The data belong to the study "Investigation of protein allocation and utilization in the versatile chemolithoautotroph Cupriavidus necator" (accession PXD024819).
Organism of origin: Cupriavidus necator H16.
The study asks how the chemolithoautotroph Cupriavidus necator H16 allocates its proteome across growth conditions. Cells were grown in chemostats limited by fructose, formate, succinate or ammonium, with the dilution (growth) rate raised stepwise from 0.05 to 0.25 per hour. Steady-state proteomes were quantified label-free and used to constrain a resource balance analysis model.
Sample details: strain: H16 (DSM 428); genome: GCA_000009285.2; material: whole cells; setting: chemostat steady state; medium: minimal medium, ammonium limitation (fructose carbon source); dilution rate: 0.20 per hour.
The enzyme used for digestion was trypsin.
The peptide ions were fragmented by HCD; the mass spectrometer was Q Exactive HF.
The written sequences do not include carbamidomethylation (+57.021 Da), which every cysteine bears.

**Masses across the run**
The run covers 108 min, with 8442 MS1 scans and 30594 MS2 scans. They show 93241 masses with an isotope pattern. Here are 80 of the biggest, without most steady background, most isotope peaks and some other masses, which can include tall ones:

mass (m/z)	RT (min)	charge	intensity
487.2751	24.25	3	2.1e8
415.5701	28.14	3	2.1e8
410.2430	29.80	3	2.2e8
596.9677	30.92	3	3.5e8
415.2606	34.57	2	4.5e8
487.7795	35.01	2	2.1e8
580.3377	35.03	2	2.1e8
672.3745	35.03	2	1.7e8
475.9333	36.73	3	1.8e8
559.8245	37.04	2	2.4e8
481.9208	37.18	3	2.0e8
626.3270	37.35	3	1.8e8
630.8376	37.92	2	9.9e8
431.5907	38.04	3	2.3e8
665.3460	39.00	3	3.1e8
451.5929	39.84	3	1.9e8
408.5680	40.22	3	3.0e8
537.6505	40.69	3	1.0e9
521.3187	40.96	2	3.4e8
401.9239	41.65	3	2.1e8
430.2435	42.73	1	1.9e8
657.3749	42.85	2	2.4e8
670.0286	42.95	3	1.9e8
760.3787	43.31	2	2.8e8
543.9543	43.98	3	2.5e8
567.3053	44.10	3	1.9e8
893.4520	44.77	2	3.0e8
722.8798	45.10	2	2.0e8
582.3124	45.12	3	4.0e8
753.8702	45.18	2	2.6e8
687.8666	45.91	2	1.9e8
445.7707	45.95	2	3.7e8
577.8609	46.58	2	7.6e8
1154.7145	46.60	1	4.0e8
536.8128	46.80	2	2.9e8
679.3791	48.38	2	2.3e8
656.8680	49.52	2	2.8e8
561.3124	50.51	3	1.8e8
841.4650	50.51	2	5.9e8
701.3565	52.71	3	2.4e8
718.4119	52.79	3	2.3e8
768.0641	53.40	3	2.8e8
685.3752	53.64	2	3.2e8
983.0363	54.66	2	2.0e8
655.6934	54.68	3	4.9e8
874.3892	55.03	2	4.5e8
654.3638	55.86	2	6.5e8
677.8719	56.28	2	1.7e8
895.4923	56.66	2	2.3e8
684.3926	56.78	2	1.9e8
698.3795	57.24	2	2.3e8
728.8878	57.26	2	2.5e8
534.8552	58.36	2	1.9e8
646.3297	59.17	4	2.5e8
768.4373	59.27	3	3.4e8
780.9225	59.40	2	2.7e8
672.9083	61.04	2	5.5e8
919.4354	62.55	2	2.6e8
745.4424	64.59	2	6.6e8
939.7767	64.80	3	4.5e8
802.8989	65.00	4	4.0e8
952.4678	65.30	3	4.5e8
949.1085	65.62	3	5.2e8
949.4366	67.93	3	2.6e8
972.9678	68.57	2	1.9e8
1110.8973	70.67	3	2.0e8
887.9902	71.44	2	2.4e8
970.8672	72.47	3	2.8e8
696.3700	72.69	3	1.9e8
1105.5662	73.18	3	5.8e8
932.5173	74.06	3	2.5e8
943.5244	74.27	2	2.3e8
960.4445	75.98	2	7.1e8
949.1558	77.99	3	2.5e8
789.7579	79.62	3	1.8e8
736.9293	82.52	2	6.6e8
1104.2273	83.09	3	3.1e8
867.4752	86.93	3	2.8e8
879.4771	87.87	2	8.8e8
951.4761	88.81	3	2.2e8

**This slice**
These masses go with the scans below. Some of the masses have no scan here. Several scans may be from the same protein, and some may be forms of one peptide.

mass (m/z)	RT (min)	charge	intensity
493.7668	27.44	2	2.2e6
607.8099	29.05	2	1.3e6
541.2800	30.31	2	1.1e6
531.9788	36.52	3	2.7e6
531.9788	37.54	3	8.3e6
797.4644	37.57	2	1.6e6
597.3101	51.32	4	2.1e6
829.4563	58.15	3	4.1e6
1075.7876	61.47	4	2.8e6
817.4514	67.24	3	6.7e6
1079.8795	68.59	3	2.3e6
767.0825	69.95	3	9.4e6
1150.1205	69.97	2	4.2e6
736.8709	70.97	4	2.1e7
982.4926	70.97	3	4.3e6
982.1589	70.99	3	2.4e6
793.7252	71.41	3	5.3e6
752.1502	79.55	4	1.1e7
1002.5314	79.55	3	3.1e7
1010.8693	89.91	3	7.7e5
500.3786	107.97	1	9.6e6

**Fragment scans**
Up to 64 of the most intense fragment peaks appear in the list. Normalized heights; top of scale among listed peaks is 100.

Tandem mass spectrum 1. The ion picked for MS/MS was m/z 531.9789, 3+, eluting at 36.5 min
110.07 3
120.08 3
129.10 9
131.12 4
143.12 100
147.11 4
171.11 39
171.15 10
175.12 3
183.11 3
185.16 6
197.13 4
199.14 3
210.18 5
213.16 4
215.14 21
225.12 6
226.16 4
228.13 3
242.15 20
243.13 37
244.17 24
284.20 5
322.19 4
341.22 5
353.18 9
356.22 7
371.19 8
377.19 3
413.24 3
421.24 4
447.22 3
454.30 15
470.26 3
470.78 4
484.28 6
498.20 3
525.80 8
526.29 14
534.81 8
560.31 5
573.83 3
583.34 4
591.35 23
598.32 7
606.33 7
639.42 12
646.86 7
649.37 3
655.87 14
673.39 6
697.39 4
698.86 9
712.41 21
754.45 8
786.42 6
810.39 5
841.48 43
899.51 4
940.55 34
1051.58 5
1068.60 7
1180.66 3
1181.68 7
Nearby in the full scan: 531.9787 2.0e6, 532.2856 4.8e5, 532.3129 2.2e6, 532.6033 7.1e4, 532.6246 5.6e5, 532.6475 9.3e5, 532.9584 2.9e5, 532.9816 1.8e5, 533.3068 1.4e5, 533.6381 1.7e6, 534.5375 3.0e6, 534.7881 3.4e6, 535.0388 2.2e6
Assigned peaks: 129.10 y1-H2O; 143.12 a2; 147.11 y1; 171.11 b2; 185.16 int(VL-CO); 213.16 int(VL); 215.14 int(LE-CO); 225.12 int(LE-H2O); 226.16 y2-H2O; 228.13 int(QV); 242.15 int(LQ); 243.13 int(LE); 244.17 y2; 284.20 b3; 341.22 int(LQV); 353.18 int(ELQ-H2O); 356.22 int(LEL); 371.19 int(ELQ); 413.24 b4; 421.24 y8²⁺; 454.30 y4; 470.26 int(ELQV); 470.78 y9²⁺; 484.28 int(LELQ); 525.80 y10-H2O²⁺; 534.81 y10²⁺; 591.35 y11²⁺; 639.42 y6; 646.86 y12-H2O²⁺; 655.87 y12²⁺; 712.41 y13²⁺; 754.45 y7; 841.48 y8; 940.55 y9; 1051.58 y10-NH3; 1068.60 y10; 1181.68 y11
Possible sequences:
* AVLELQVSN[Deamidated]GKPLPK [confident, 99%]

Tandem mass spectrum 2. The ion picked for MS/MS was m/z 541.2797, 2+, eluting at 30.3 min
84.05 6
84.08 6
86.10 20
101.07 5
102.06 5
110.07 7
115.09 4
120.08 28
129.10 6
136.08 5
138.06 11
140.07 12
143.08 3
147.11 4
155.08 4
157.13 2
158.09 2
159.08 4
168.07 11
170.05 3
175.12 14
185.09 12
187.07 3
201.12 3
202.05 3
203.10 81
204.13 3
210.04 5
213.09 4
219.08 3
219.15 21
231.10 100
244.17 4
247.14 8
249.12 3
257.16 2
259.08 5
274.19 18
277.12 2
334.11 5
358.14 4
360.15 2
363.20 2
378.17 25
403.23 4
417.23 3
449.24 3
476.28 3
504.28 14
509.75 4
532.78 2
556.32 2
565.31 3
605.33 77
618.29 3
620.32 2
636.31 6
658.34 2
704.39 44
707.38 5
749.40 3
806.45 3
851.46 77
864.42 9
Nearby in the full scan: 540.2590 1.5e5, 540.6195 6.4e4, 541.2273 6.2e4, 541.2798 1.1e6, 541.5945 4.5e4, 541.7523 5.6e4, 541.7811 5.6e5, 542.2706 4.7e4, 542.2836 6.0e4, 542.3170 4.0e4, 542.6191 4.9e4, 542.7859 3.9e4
Assigned peaks: 84.05 imm. E-H2O; 102.06 imm. E; 120.08 imm. F; 158.09 y1-NH3; 175.12 y1; 201.12 int(VT); 203.10 a2; 213.09 b2-H2O; 219.15 int(FV-CO); 231.10 b2; 247.14 int(FV); 249.12 int(EF-CO); 257.16 y2-NH3; 274.19 y2; 277.12 int(EF); 360.15 b3-H2O; 378.17 b3; 403.23 y3; 417.23 y7-H2O²⁺; 449.24 int(FVTT); 504.28 y4; 605.33 y5; 704.39 y6; 851.46 y7
Possible sequences:
* TEFVTTEVR [confident, 99%]

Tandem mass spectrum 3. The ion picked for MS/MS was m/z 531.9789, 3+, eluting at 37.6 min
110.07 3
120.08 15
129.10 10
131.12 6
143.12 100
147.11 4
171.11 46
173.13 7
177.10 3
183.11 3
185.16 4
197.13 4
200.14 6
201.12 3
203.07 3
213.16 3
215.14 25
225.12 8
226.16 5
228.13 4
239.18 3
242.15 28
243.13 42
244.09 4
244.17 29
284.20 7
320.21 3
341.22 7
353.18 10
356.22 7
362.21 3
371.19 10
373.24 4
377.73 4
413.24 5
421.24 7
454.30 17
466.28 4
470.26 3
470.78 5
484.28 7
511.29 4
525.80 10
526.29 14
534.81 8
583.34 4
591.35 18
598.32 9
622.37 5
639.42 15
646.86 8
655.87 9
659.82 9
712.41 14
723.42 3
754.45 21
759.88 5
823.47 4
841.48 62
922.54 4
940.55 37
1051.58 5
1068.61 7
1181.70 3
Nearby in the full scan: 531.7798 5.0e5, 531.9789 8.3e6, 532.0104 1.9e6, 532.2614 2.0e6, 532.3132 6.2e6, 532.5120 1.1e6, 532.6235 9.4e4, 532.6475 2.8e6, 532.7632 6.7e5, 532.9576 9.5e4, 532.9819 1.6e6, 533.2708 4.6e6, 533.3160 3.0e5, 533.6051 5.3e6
Same precursor as scan 1. The peaks in common include scan 1's y8²⁺, y9, y9²⁺, y10, y10²⁺, y11²⁺, y12²⁺ and y13²⁺.
Assigned peaks: 129.10 y1-H2O; 143.12 a2; 147.11 y1; 171.11 b2; 185.16 int(VL-CO); 200.14 int(QV-CO); 203.07 int(SN[Deamidated]); 213.16 int(VL); 215.14 int(LE-CO); 225.12 int(LE-H2O); 226.16 y2-H2O; 228.13 int(QV); 242.15 int(LQ); 243.13 int(LE); 244.17 y2; 284.20 b3; 320.21 y6²⁺; 341.22 int(LQV); 353.18 int(ELQ-H2O); 356.22 int(LEL); 371.19 int(ELQ); 377.73 y7²⁺; 413.24 b4; 421.24 y8²⁺; 454.30 y4; 470.26 int(ELQV); 470.78 y9²⁺; 484.28 int(LELQ); 525.80 y10-H2O²⁺; 534.81 y10²⁺; 591.35 y11²⁺; 639.42 y6; 646.86 y12-H2O²⁺; 655.87 y12²⁺; 712.41 y13²⁺; 754.45 y7; 841.48 y8; 922.54 y9-H2O; 940.55 y9; 1051.58 y10-NH3; 1068.61 y10
Possible sequences:
* AVLELQVSN[Deamidated]GKPLPK [confident, 99%]

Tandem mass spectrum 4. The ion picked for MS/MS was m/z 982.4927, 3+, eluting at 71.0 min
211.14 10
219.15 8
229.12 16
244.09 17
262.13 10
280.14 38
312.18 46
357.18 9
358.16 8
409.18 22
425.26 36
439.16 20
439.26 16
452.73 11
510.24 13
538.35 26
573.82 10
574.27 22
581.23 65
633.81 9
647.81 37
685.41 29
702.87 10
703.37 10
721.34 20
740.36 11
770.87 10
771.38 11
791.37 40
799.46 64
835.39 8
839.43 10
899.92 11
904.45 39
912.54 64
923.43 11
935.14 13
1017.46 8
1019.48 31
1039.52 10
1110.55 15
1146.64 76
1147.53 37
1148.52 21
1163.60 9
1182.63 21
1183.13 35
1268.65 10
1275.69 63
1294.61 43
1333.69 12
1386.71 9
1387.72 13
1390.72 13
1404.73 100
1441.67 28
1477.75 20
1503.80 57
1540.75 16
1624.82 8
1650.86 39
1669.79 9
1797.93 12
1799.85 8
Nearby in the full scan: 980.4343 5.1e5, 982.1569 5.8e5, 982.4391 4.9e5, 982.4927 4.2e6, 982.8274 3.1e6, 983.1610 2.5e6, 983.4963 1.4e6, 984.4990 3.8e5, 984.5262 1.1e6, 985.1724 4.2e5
Assigned peaks: 211.14 int(PL); 229.12 int(LD); 244.09 int(DQ); 262.13 b3-H2O; 280.14 b3; 312.18 y2; 357.18 int(LDQ); 358.16 int(VEE); 409.18 b4; 425.26 y3; 439.16 int(HEGD); 439.26 int(DPLL); 452.73 b9²⁺; 510.24 b10²⁺; 538.35 y4; 573.82 y9²⁺; 574.27 b11²⁺; 581.23 b6; 647.81 b12²⁺; 685.41 y5; 702.87 y11²⁺; 703.37 y11²⁺ isotope; 721.34 b13²⁺; 770.87 b14²⁺; 771.38 b14²⁺ isotope; 791.37 b8; 799.46 y6; 835.39 b15²⁺; 899.92 b16²⁺; 904.45 b9; 912.54 y7; 1019.48 b10; 1146.64 y9; 1147.53 b11; 1182.63 y19²⁺; 1183.13 y19²⁺ isotope; 1268.65 y21²⁺; 1275.69 y10; 1294.61 b12; 1386.71 y11-H2O; 1387.72 y11-H2O isotope; 1404.73 y11; 1441.67 b13; 1503.80 y12; 1540.75 b14; 1650.86 y13; 1669.79 b15; 1797.93 y14
Possible sequences:
* AAHEGDPLLDQFFVEEYALNFLIHR isolated at M+1 [confident, 99%]

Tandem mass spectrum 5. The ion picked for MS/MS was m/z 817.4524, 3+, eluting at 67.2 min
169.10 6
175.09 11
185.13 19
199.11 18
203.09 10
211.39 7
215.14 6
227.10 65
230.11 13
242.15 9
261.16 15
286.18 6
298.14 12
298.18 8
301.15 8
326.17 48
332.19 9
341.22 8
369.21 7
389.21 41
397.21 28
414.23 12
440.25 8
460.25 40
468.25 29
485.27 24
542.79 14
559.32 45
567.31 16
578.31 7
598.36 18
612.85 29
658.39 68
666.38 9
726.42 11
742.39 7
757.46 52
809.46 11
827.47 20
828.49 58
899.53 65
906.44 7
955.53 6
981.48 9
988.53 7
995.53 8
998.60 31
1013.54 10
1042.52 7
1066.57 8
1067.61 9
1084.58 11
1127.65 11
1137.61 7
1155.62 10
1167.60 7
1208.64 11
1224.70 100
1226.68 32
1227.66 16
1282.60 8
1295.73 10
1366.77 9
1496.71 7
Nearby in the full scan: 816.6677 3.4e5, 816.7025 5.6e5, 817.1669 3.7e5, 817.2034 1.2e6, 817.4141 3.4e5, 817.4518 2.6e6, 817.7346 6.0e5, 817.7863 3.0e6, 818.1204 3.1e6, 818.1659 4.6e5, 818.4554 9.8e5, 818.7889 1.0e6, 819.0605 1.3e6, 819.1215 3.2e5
Assigned peaks: 169.10 int(AP); 185.13 b2; 199.11 int(PE-CO); 215.14 int(IT); 227.10 int(PE); 230.11 int(TQ); 242.15 int(LQ); 261.16 y3; 286.18 b3; 298.14 int(APE); 301.15 int(TQA); 326.17 int(PEV); 332.19 y4; 341.22 int(VAAV); 389.21 y5; 397.21 b4-NH3; 414.23 b4; 460.25 y6; 468.25 b5-NH3; 485.27 b5; 559.32 y7; 567.31 int(PEVAAV); 598.36 b6; 612.85 y14²⁺; 658.39 y8; 726.42 b7; 757.46 y9; 809.46 b8-H2O; 827.47 b8; 828.49 y10; 899.53 y11; 995.53 b9-H2O; 998.60 y12; 1013.54 b9; 1066.57 b10-H2O; 1084.58 b10; 1127.65 y13; 1137.61 b11-H2O; 1155.62 b11; 1208.64 b12-H2O; 1224.70 y14; 1295.73 y15; 1366.77 y16
Possible sequences:
* AITQALQTWAAAPEVAAVVVAGAGGK [confident, 99%]

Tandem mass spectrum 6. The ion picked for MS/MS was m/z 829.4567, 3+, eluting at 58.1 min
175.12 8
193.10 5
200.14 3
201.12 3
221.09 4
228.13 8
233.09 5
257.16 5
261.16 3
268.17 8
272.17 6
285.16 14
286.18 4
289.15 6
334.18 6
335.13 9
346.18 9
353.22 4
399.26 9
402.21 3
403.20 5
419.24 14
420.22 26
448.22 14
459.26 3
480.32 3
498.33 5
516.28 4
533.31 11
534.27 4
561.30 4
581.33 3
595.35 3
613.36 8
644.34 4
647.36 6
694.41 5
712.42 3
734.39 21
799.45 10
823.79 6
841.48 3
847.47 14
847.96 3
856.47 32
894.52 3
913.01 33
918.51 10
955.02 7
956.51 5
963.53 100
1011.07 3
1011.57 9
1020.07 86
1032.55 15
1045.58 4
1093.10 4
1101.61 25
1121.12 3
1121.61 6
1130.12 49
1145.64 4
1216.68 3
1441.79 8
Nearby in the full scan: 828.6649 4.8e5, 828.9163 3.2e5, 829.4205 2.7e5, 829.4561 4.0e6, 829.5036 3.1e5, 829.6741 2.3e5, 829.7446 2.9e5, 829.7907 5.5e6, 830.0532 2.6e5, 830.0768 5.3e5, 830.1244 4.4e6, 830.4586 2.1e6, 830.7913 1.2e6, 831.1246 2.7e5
Assigned peaks: 175.12 y1; 193.10 int(GY-CO); 200.14 a3; 201.12 int(LS); 221.09 int(GY); 228.13 b3; 257.16 a4; 285.16 b4; 334.18 int(IGY); 402.21 y3-NH3; 419.24 y3; 420.22 a5; 448.22 b5; 533.31 a6; 534.27 y4; 561.30 b6; 644.34 b7-H2O; 647.36 y5; 734.39 y6; 799.45 y14²⁺; 823.79 precursor-NH3³⁺; 847.47 y7; 847.96 y15-NH3²⁺; 856.47 y15²⁺; 913.01 y16²⁺; 918.51 y8; 955.02 y17-NH3²⁺; 963.53 y17²⁺; 1011.07 y18-H2O²⁺; 1011.57 y18-NH3²⁺; 1020.07 y18²⁺; 1032.55 y9; 1045.58 b10; 1093.10 y19-NH3²⁺; 1101.61 y19²⁺; 1121.12 y20-H2O²⁺; 1121.61 y20-NH3²⁺; 1130.12 y20²⁺; 1145.64 y10; 1216.68 y11; 1441.79 y13
Possible sequences:
* GGIGYLTLNRPQALNALSLDMIR [confident, 99%]

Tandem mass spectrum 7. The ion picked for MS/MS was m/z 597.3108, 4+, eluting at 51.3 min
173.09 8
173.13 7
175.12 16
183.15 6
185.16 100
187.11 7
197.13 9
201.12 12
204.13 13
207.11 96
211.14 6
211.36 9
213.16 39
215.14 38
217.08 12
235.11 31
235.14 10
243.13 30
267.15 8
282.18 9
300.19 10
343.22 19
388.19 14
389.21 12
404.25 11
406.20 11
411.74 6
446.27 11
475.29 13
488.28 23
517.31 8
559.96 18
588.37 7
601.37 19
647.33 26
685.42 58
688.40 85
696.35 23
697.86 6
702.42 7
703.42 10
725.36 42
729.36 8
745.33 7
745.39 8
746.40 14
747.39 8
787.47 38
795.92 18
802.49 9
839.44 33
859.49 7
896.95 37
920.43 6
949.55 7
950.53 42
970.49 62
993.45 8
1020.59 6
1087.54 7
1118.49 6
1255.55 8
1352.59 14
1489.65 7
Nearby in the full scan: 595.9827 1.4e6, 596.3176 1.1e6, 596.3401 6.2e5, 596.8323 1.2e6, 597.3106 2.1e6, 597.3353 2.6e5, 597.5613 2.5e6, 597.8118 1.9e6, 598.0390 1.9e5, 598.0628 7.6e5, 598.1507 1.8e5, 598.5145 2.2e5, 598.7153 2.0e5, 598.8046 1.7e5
Assigned peaks: 173.13 int(LS-CO); 183.15 int(PL-CO); 185.16 a2; 187.11 y2-NH3; 201.12 int(LS); 204.13 y2; 207.11 int(SF-CO); 211.14 int(PL); 213.16 b2; 235.11 int(SF); 282.18 b3-H2O; 300.19 b3; 343.22 y7²⁺; 404.25 y4; 411.74 y8²⁺; 475.29 y5; 559.96 y15³⁺; 588.37 y6; 647.33 y17³⁺; 685.42 y7; 696.35 y18³⁺; 725.36 y19³⁺; 747.39 y13²⁺; 795.92 y14²⁺; 839.44 y15²⁺; 896.95 y16²⁺; 970.49 y17²⁺; 1087.54 y19²⁺
Possible sequences:
* VLSFFDSPWRAEEHPLASLGK [confident, 99%]

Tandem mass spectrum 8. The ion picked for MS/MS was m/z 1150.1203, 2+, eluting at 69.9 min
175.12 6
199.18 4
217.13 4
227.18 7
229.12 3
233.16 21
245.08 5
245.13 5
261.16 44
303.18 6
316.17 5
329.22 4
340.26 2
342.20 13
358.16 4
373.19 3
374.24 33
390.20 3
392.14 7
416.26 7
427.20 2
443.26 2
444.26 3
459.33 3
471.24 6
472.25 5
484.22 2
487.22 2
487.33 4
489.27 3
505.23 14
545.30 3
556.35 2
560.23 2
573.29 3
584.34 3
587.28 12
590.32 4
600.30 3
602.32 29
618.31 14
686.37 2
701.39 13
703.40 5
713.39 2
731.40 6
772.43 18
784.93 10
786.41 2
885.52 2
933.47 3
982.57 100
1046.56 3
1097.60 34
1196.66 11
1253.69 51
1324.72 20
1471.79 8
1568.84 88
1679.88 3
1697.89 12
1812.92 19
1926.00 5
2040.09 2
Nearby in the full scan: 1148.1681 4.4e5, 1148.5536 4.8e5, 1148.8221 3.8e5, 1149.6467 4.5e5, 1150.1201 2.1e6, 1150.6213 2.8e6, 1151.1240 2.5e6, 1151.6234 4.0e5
Assigned peaks: 175.12 y1; 199.18 int(IL-CO); 217.13 int(PF-CO); 227.18 int(IL); 229.12 int(LD); 233.16 a2; 245.08 int(DE); 245.13 int(PF); 261.16 b2; 303.18 y2; 316.17 int(PFA); 340.26 int(ILL); 342.20 int(LLD); 358.16 int(LDE); 373.19 int(PFAG); 374.24 b3; 416.26 y3; 459.33 a4; 471.24 int(LLDE); 472.25 int(PFAGV); 487.33 b4; 545.30 y4; 584.34 b5-H2O; 587.28 int(PFAGVD); 590.32 y11-NH3²⁺; 602.32 y5; 701.39 y6; 703.40 a6; 713.39 b6-H2O; 731.40 b6; 772.43 y7; 784.93 y15²⁺; 885.52 y8; 982.57 y9; 1046.56 b9; 1097.60 y10; 1196.66 y11; 1253.69 y12; 1324.72 y13; 1471.79 y14; 1568.84 y15; 1812.92 y17; 1926.00 y18
Possible sequences:
* FILLDEPFAGVDPIAVGEIQR [confident, 99%]

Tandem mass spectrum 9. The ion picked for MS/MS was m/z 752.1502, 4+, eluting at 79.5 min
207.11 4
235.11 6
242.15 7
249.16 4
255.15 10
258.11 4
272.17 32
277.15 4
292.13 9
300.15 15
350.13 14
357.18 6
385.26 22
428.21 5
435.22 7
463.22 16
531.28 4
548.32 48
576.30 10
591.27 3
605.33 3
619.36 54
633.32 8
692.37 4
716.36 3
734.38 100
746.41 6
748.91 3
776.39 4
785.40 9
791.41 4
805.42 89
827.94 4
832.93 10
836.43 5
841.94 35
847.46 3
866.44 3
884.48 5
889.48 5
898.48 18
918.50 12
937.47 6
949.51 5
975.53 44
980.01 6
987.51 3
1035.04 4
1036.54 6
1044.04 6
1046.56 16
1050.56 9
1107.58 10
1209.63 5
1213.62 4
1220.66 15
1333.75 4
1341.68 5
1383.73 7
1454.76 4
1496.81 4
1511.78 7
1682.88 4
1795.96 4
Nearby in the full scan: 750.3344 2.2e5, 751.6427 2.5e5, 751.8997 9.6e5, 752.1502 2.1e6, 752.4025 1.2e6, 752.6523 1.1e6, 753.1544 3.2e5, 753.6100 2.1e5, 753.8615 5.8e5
Assigned peaks: 207.11 int(YA-CO); 235.11 int(YA); 242.15 int(AGL); 249.16 int(YL-CO); 255.15 y2-NH3; 258.11 int(AAD); 272.17 y2; 277.15 int(YL); 292.13 int(YAG); 300.15 b3; 350.13 int(GEY); 357.18 int(GLAD); 385.26 y3; 435.22 a4; 463.22 b4; 548.32 y4; 576.30 b5; 605.33 a6; 619.36 y5; 633.32 b6; 734.38 y6; 746.41 b7; 748.91 b15²⁺; 805.42 y7; 832.93 b17-H2O²⁺; 841.94 b17²⁺; 847.46 b8; 889.48 b18-H2O²⁺; 898.48 b18²⁺; 918.50 y8; 975.53 y9; 980.01 b19²⁺; 987.51 b10-H2O; 1035.04 b21-H2O²⁺; 1044.04 b21²⁺; 1046.56 y10; 1209.63 y11; 1496.81 b15; 1682.88 b17; 1795.96 b18
Possible sequences:
* IGEYLGLTGTVIHAADALYAGLADAYLPR isolated at M+1 [confident, 99%]

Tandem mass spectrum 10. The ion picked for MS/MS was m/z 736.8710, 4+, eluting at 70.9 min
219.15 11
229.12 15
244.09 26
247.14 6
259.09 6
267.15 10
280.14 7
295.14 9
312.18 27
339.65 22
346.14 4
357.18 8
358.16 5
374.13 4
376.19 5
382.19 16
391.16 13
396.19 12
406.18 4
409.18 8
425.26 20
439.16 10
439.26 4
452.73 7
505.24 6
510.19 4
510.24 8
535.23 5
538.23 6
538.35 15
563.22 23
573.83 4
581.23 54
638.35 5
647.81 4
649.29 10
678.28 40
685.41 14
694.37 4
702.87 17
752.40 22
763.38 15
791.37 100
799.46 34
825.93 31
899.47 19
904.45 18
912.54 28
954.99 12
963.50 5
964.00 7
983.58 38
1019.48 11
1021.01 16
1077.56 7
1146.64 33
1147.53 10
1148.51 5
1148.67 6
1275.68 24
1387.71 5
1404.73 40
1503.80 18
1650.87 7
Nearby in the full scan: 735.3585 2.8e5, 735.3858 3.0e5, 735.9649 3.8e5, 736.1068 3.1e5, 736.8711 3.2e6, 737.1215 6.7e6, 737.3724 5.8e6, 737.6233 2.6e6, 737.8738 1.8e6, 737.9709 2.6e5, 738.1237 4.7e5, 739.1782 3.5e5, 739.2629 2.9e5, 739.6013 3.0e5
Assigned peaks: 219.15 int(FV-CO); 229.12 int(LD); 244.09 int(DQ); 247.14 int(FV); 259.09 int(EE); 267.15 int(FF-CO); 280.14 b3; 295.14 int(FF); 312.18 y2; 339.65 b7²⁺; 357.18 int(LDQ); 358.16 int(VEE); 376.19 int(FVE); 391.16 int(DQF); 396.19 b8²⁺; 409.18 b4; 425.26 y3; 439.16 int(HEGD); 439.26 int(DPLL); 452.73 b9²⁺; 510.24 b10²⁺; 538.23 int(DQFF); 538.35 y4; 563.22 b6-H2O; 573.83 y9²⁺; 581.23 b6; 638.35 y10²⁺; 647.81 b12²⁺; 678.28 b7; 685.41 y5; 702.87 y11²⁺; 752.40 y12²⁺; 763.38 a8; 791.37 b8; 799.46 y6; 825.93 y13²⁺; 899.47 y14²⁺; 904.45 b9; 912.54 y7; 954.99 y15-NH3²⁺; 963.50 y15²⁺; 964.00 y15²⁺ isotope; 983.58 y8; 1019.48 b10; 1021.01 y16²⁺; 1077.56 y17²⁺; 1146.64 y9; 1147.53 b11; 1275.68 y10; 1404.73 y11; 1503.80 y12; 1650.87 y13
Possible sequences:
* AAHEGDPLLDQFFVEEYALNFLIHR [confident, 99%]

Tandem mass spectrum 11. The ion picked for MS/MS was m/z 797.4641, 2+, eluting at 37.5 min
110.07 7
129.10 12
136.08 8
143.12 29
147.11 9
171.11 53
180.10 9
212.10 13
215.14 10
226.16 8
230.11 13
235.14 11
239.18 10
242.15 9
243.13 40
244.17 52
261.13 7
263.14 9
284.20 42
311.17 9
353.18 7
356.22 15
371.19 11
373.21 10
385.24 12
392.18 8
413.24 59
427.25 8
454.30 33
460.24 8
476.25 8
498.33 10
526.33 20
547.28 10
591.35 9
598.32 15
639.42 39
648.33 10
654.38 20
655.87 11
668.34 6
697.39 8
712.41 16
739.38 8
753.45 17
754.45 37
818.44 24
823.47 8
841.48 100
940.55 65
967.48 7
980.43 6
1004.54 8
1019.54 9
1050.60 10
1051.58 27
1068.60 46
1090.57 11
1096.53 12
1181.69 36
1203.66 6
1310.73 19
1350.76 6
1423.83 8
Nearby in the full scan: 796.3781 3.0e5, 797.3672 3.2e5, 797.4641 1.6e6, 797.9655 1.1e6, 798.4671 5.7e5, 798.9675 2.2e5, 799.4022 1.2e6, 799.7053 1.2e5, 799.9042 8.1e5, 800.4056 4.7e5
The same neutral mass as scan 1, at another charge. The peaks in common include scan 1's y7, y8, y9, y10, y11, y11²⁺, y12²⁺ and y13²⁺.
Assigned peaks: 129.10 y1-H2O; 143.12 a2; 147.11 y1; 171.11 b2; 215.14 int(LE-CO); 226.16 y2-H2O; 242.15 int(LQ); 243.13 int(LE); 244.17 y2; 284.20 b3; 353.18 int(ELQ-H2O); 356.22 int(LEL); 371.19 int(ELQ); 385.24 a4; 413.24 b4; 454.30 y4; 498.33 a5; 526.33 b5; 591.35 y11²⁺; 639.42 y6; 654.38 b6; 655.87 y12²⁺; 712.41 y13²⁺; 753.45 b7; 754.45 y7; 841.48 y8; 940.55 y9; 1050.60 y10-H2O; 1051.58 y10-NH3; 1068.60 y10; 1181.69 y11; 1310.73 y12; 1350.76 b13; 1423.83 y13
Possible sequences:
* AVLELQVSN[Deamidated]GKPLPK [confident, 99%]

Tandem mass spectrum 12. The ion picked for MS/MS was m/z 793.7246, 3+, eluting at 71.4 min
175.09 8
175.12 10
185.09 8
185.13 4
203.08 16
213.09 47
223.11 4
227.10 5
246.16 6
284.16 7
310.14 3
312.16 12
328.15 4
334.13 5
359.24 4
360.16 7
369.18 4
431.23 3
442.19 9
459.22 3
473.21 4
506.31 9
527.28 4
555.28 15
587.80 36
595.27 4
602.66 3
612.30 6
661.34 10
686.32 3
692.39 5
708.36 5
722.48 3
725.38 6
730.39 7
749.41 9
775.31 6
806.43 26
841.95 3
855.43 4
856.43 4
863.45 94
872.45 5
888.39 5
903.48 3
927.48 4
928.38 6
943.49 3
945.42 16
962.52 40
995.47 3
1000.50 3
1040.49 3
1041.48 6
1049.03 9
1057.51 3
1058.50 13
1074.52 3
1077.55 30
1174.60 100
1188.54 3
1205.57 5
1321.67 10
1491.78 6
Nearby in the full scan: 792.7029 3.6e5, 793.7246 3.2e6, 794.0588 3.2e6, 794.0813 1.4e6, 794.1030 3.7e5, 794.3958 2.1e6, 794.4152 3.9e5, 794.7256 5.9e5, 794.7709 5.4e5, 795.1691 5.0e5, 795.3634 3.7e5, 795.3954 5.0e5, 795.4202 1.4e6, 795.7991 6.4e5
Assigned peaks: 175.09 a2; 175.12 y1; 185.09 int(PD-CO); 185.13 int(LA); 203.08 b2; 213.09 int(PD); 227.10 int(PE); 246.16 y2; 310.14 int(PET-H2O); 312.16 int(PDV); 328.15 int(PET); 334.13 b3; 359.24 y3; 360.16 int(FPD); 369.18 int(PDVG); 442.19 int(PETN); 459.22 int(FPDV); 506.31 y4; 555.28 int(PETNI); 587.80 y11²⁺; 612.30 int(PETNIG); 661.34 y12²⁺; 692.39 y5; 749.41 y6; 775.31 b7; 806.43 y7; 863.45 y8; 888.39 b8; 928.38 b9-NH3; 945.42 b9; 962.52 y9; 1040.49 b10-H2O; 1041.48 b10-NH3; 1058.50 b10; 1077.55 y10; 1174.60 y11; 1188.54 b11-NH3; 1205.57 b11; 1321.67 y12; 1491.78 y14
Possible sequences:
* MAMPETNIGLFPDVGGGWFLAR [confident, 99%]

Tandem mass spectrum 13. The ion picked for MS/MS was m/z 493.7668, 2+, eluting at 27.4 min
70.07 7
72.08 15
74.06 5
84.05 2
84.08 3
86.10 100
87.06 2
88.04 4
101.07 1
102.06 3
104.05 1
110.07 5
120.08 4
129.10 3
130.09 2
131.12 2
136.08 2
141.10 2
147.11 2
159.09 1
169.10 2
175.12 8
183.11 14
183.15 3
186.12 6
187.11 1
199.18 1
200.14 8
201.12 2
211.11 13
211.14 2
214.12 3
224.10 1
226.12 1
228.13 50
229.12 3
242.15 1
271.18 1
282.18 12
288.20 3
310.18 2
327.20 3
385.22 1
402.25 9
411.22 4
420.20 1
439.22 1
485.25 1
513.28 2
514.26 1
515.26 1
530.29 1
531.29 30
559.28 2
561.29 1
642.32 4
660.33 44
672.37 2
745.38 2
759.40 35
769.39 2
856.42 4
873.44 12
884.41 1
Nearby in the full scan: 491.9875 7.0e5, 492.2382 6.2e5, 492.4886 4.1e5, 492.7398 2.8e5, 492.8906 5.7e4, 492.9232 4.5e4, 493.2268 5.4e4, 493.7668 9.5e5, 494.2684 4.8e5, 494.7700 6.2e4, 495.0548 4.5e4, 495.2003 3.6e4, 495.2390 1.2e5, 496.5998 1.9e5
Assigned peaks: 72.08 imm. V; 84.05 imm. E-H2O; 86.10 imm. L/I; 87.06 imm. N; 102.06 imm. E; 175.12 y1; 186.12 int(NV-CO); 200.14 a2; 201.12 int(VE-CO); 211.11 b2-NH3; 214.12 int(NV); 228.13 b2; 229.12 int(VE); 271.18 y2-NH3; 288.20 y2; 310.18 b3-NH3; 327.20 b3; 385.22 y3-NH3; 402.25 y3; 439.22 b4-NH3; 485.25 precursor-NH3²⁺; 513.28 y4-H2O; 514.26 y4-NH3; 531.29 y4; 642.32 y5-H2O; 660.33 y5; 759.40 y6; 856.42 y7-NH3; 873.44 y7
Possible sequences:
* LNVEENIR [confident, 99%]

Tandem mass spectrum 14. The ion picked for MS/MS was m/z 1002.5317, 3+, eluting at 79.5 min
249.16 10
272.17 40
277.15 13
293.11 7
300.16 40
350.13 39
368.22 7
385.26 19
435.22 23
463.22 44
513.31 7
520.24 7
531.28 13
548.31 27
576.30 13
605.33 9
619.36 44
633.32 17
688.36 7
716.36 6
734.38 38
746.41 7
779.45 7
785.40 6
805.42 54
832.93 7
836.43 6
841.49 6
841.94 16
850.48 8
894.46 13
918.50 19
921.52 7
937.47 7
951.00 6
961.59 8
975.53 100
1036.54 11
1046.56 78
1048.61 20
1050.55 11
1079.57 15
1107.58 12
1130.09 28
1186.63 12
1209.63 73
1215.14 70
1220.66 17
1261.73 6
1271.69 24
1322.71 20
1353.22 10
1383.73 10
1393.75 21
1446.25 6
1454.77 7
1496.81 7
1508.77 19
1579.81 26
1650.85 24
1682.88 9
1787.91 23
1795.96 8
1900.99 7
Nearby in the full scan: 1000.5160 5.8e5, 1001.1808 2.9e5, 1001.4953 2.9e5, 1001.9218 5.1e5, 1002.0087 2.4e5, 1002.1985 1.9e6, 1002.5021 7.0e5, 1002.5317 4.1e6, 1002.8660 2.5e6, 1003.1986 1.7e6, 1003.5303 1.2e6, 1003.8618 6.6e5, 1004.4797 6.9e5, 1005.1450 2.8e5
Assigned peaks: 249.16 int(YL-CO); 272.17 y2; 277.15 int(YL); 293.11 int(EY); 300.16 b3; 350.13 int(GEY); 385.26 y3; 435.22 a4; 463.22 b4; 548.31 a5; 576.30 b5; 605.33 a6; 619.36 y5; 633.32 b6; 734.38 y6; 746.41 b7; 805.42 y7; 832.93 b17-H2O²⁺; 841.94 b17²⁺; 894.46 y17²⁺; 918.50 y8; 951.00 y18²⁺; 975.53 y9; 1046.56 y10; 1079.57 y21²⁺; 1130.09 y22²⁺; 1186.63 y23²⁺; 1209.63 y11; 1215.14 y24²⁺; 1271.69 y25²⁺; 1322.71 y12; 1353.22 y26²⁺; 1393.75 y13; 1446.25 y28²⁺; 1496.81 b15; 1508.77 y14; 1579.81 y15; 1650.85 y16; 1682.88 b17; 1787.91 y17; 1795.96 b18; 1900.99 y18
Possible sequences:
* IGEYLGLTGTVIHAADALYAGLADAYLPR isolated at M+1 [confident, 99%]

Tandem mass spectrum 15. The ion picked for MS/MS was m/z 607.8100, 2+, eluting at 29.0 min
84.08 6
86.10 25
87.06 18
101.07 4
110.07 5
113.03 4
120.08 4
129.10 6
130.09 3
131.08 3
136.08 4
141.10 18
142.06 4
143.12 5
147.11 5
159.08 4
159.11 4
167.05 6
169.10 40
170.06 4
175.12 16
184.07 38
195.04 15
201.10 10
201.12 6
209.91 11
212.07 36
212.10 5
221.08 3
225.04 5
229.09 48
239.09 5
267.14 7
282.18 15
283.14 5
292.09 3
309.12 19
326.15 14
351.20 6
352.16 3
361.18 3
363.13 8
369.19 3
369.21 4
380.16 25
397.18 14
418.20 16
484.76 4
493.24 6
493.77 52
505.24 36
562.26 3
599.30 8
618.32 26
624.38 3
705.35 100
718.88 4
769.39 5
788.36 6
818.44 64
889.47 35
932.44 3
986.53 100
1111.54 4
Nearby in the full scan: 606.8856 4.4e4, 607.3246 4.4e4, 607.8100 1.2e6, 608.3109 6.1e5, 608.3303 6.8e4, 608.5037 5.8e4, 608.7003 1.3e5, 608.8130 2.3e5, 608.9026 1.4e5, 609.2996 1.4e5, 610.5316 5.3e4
Assigned peaks: 86.10 imm. L/I; 87.06 a1; 141.10 int(PA-CO); 169.10 int(PA); 175.12 y1; 201.10 a2; 201.12 int(LS); 212.07 b2-NH3; 212.10 int(NP); 229.09 b2; 282.18 int(PAL); 283.14 int(NPA); 309.12 b3-NH3; 326.15 b3; 361.18 y3; 369.19 a4; 369.21 int(PALS); 380.16 b4-NH3; 397.18 b4; 418.20 y4; 484.76 y10-H2O²⁺; 493.24 b5-NH3; 493.77 y10²⁺; 505.24 y5; 599.30 precursor-NH3²⁺; 618.32 y6; 705.35 y7; 818.44 y8; 889.47 y9; 986.53 y10
Possible sequences:
* NNPALSLSGGER [confident, 99%]

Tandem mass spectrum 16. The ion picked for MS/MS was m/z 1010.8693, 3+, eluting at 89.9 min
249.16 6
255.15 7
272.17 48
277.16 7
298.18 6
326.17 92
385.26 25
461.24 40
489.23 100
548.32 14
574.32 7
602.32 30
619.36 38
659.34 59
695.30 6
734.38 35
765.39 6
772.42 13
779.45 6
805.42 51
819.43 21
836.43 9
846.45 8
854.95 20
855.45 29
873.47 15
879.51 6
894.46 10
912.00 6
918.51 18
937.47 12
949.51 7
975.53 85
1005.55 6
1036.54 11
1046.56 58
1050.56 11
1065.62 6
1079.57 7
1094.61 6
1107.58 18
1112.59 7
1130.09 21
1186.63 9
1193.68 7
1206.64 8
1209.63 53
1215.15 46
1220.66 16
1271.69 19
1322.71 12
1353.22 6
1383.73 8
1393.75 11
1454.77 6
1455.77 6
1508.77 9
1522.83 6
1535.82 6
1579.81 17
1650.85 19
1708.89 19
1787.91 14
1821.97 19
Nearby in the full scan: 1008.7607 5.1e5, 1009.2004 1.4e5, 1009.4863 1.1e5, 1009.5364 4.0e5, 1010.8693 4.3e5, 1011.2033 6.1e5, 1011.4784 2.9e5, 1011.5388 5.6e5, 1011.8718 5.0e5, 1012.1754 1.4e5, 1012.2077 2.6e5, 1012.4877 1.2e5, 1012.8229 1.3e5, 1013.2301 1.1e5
Assigned peaks: 249.16 int(YL-CO); 255.15 y2-NH3; 272.17 y2; 277.16 int(YL); 298.18 a3; 326.17 b3; 385.26 y3; 461.24 a4; 489.23 b4; 548.32 y4; 574.32 a5; 602.32 b5; 619.36 y5; 659.34 b6; 734.38 y6; 772.42 b7; 805.42 y7; 819.43 b16²⁺; 854.95 b17²⁺; 855.45 b17²⁺ isotope; 873.47 b8; 894.46 y17²⁺; 918.51 y8; 975.53 y9; 1046.56 y10; 1079.57 y21²⁺; 1112.59 b11-H2O; 1130.09 y22²⁺; 1186.63 y23²⁺; 1209.63 y11; 1215.15 y24²⁺; 1271.69 y25²⁺; 1322.71 y12; 1353.22 y26²⁺; 1393.75 y13; 1508.77 y14; 1522.83 b15; 1579.81 y15; 1650.85 y16; 1708.89 b17; 1787.91 y17; 1821.97 b18
Possible sequences:
* [Delta:H(2)C(2)]-IGEYLGLTGTVIHAADALYAGLADAYLPR [fairly confident, 85%]
* something unlisted [doubtful, 15%]

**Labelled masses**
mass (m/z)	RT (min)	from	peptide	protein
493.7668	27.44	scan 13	LNVEENIR	lptB
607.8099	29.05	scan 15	NNPALSLSGGER	lptB
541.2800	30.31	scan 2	TEFVTTEVR	3-hydroxyisobutyryl-CoA hydrolase (Q0K9D4)
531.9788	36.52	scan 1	AVLELQVSN[Deamidated]GKPLPK	lptB
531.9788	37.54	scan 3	AVLELQVSN[Deamidated]GKPLPK	lptB
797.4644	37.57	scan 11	AVLELQVSN[Deamidated]GKPLPK	lptB
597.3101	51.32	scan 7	VLSFFDSPWRAEEHPLASLGK	3-hydroxyisobutyryl-CoA hydrolase (Q0K9D4)
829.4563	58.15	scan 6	GGIGYLTLNRPQALNALSLDMIR	3-hydroxyisobutyryl-CoA hydrolase (Q0K9D4)
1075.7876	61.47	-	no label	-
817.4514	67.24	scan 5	AITQALQTWAAAPEVAAVVVAGAGGK	3-hydroxyisobutyryl-CoA hydrolase (Q0K9D4)
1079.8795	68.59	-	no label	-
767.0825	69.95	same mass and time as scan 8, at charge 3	FILLDEPFAGVDPIAVGEIQR	lptB
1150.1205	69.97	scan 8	FILLDEPFAGVDPIAVGEIQR	lptB
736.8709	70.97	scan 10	AAHEGDPLLDQFFVEEYALNFLIHR	3-hydroxyisobutyryl-CoA hydrolase (Q0K9D4)
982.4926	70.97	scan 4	AAHEGDPLLDQFFVEEYALNFLIHR isolated at M+1	3-hydroxyisobutyryl-CoA hydrolase (Q0K9D4)
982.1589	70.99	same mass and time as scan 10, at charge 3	AAHEGDPLLDQFFVEEYALNFLIHR	3-hydroxyisobutyryl-CoA hydrolase (Q0K9D4)
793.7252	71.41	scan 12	MAMPETNIGLFPDVGGGWFLAR	3-hydroxyisobutyryl-CoA hydrolase (Q0K9D4)
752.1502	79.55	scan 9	IGEYLGLTGTVIHAADALYAGLADAYLPR isolated at M+1	3-hydroxyisobutyryl-CoA hydrolase (Q0K9D4)
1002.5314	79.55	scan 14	IGEYLGLTGTVIHAADALYAGLADAYLPR isolated at M+1	3-hydroxyisobutyryl-CoA hydrolase (Q0K9D4)
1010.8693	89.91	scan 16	[Delta:H(2)C(2)]-IGEYLGLTGTVIHAADALYAGLADAYLPR	3-hydroxyisobutyryl-CoA hydrolase (Q0K9D4)
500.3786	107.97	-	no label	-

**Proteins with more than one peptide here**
- Scans 1, 3, 8, 11, 13 and 15: 4 peptides of Lipopolysaccharide export system ATP-binding protein LptB (lptB, A0AAE6DEW5). These scans cover residues 114-136, 157-168 and 183-203 of its 266 residues.
- Scans 2, 4, 5, 6, 7, 9, 10, 12, 14 and 16: 7 peptides of 3-hydroxyisobutyryl-CoA hydrolase (H16_A2291, Q0K9D4). These scans cover residues 2-59, 73-97, 132-153, 158-186 and 340-360 of its 362 residues.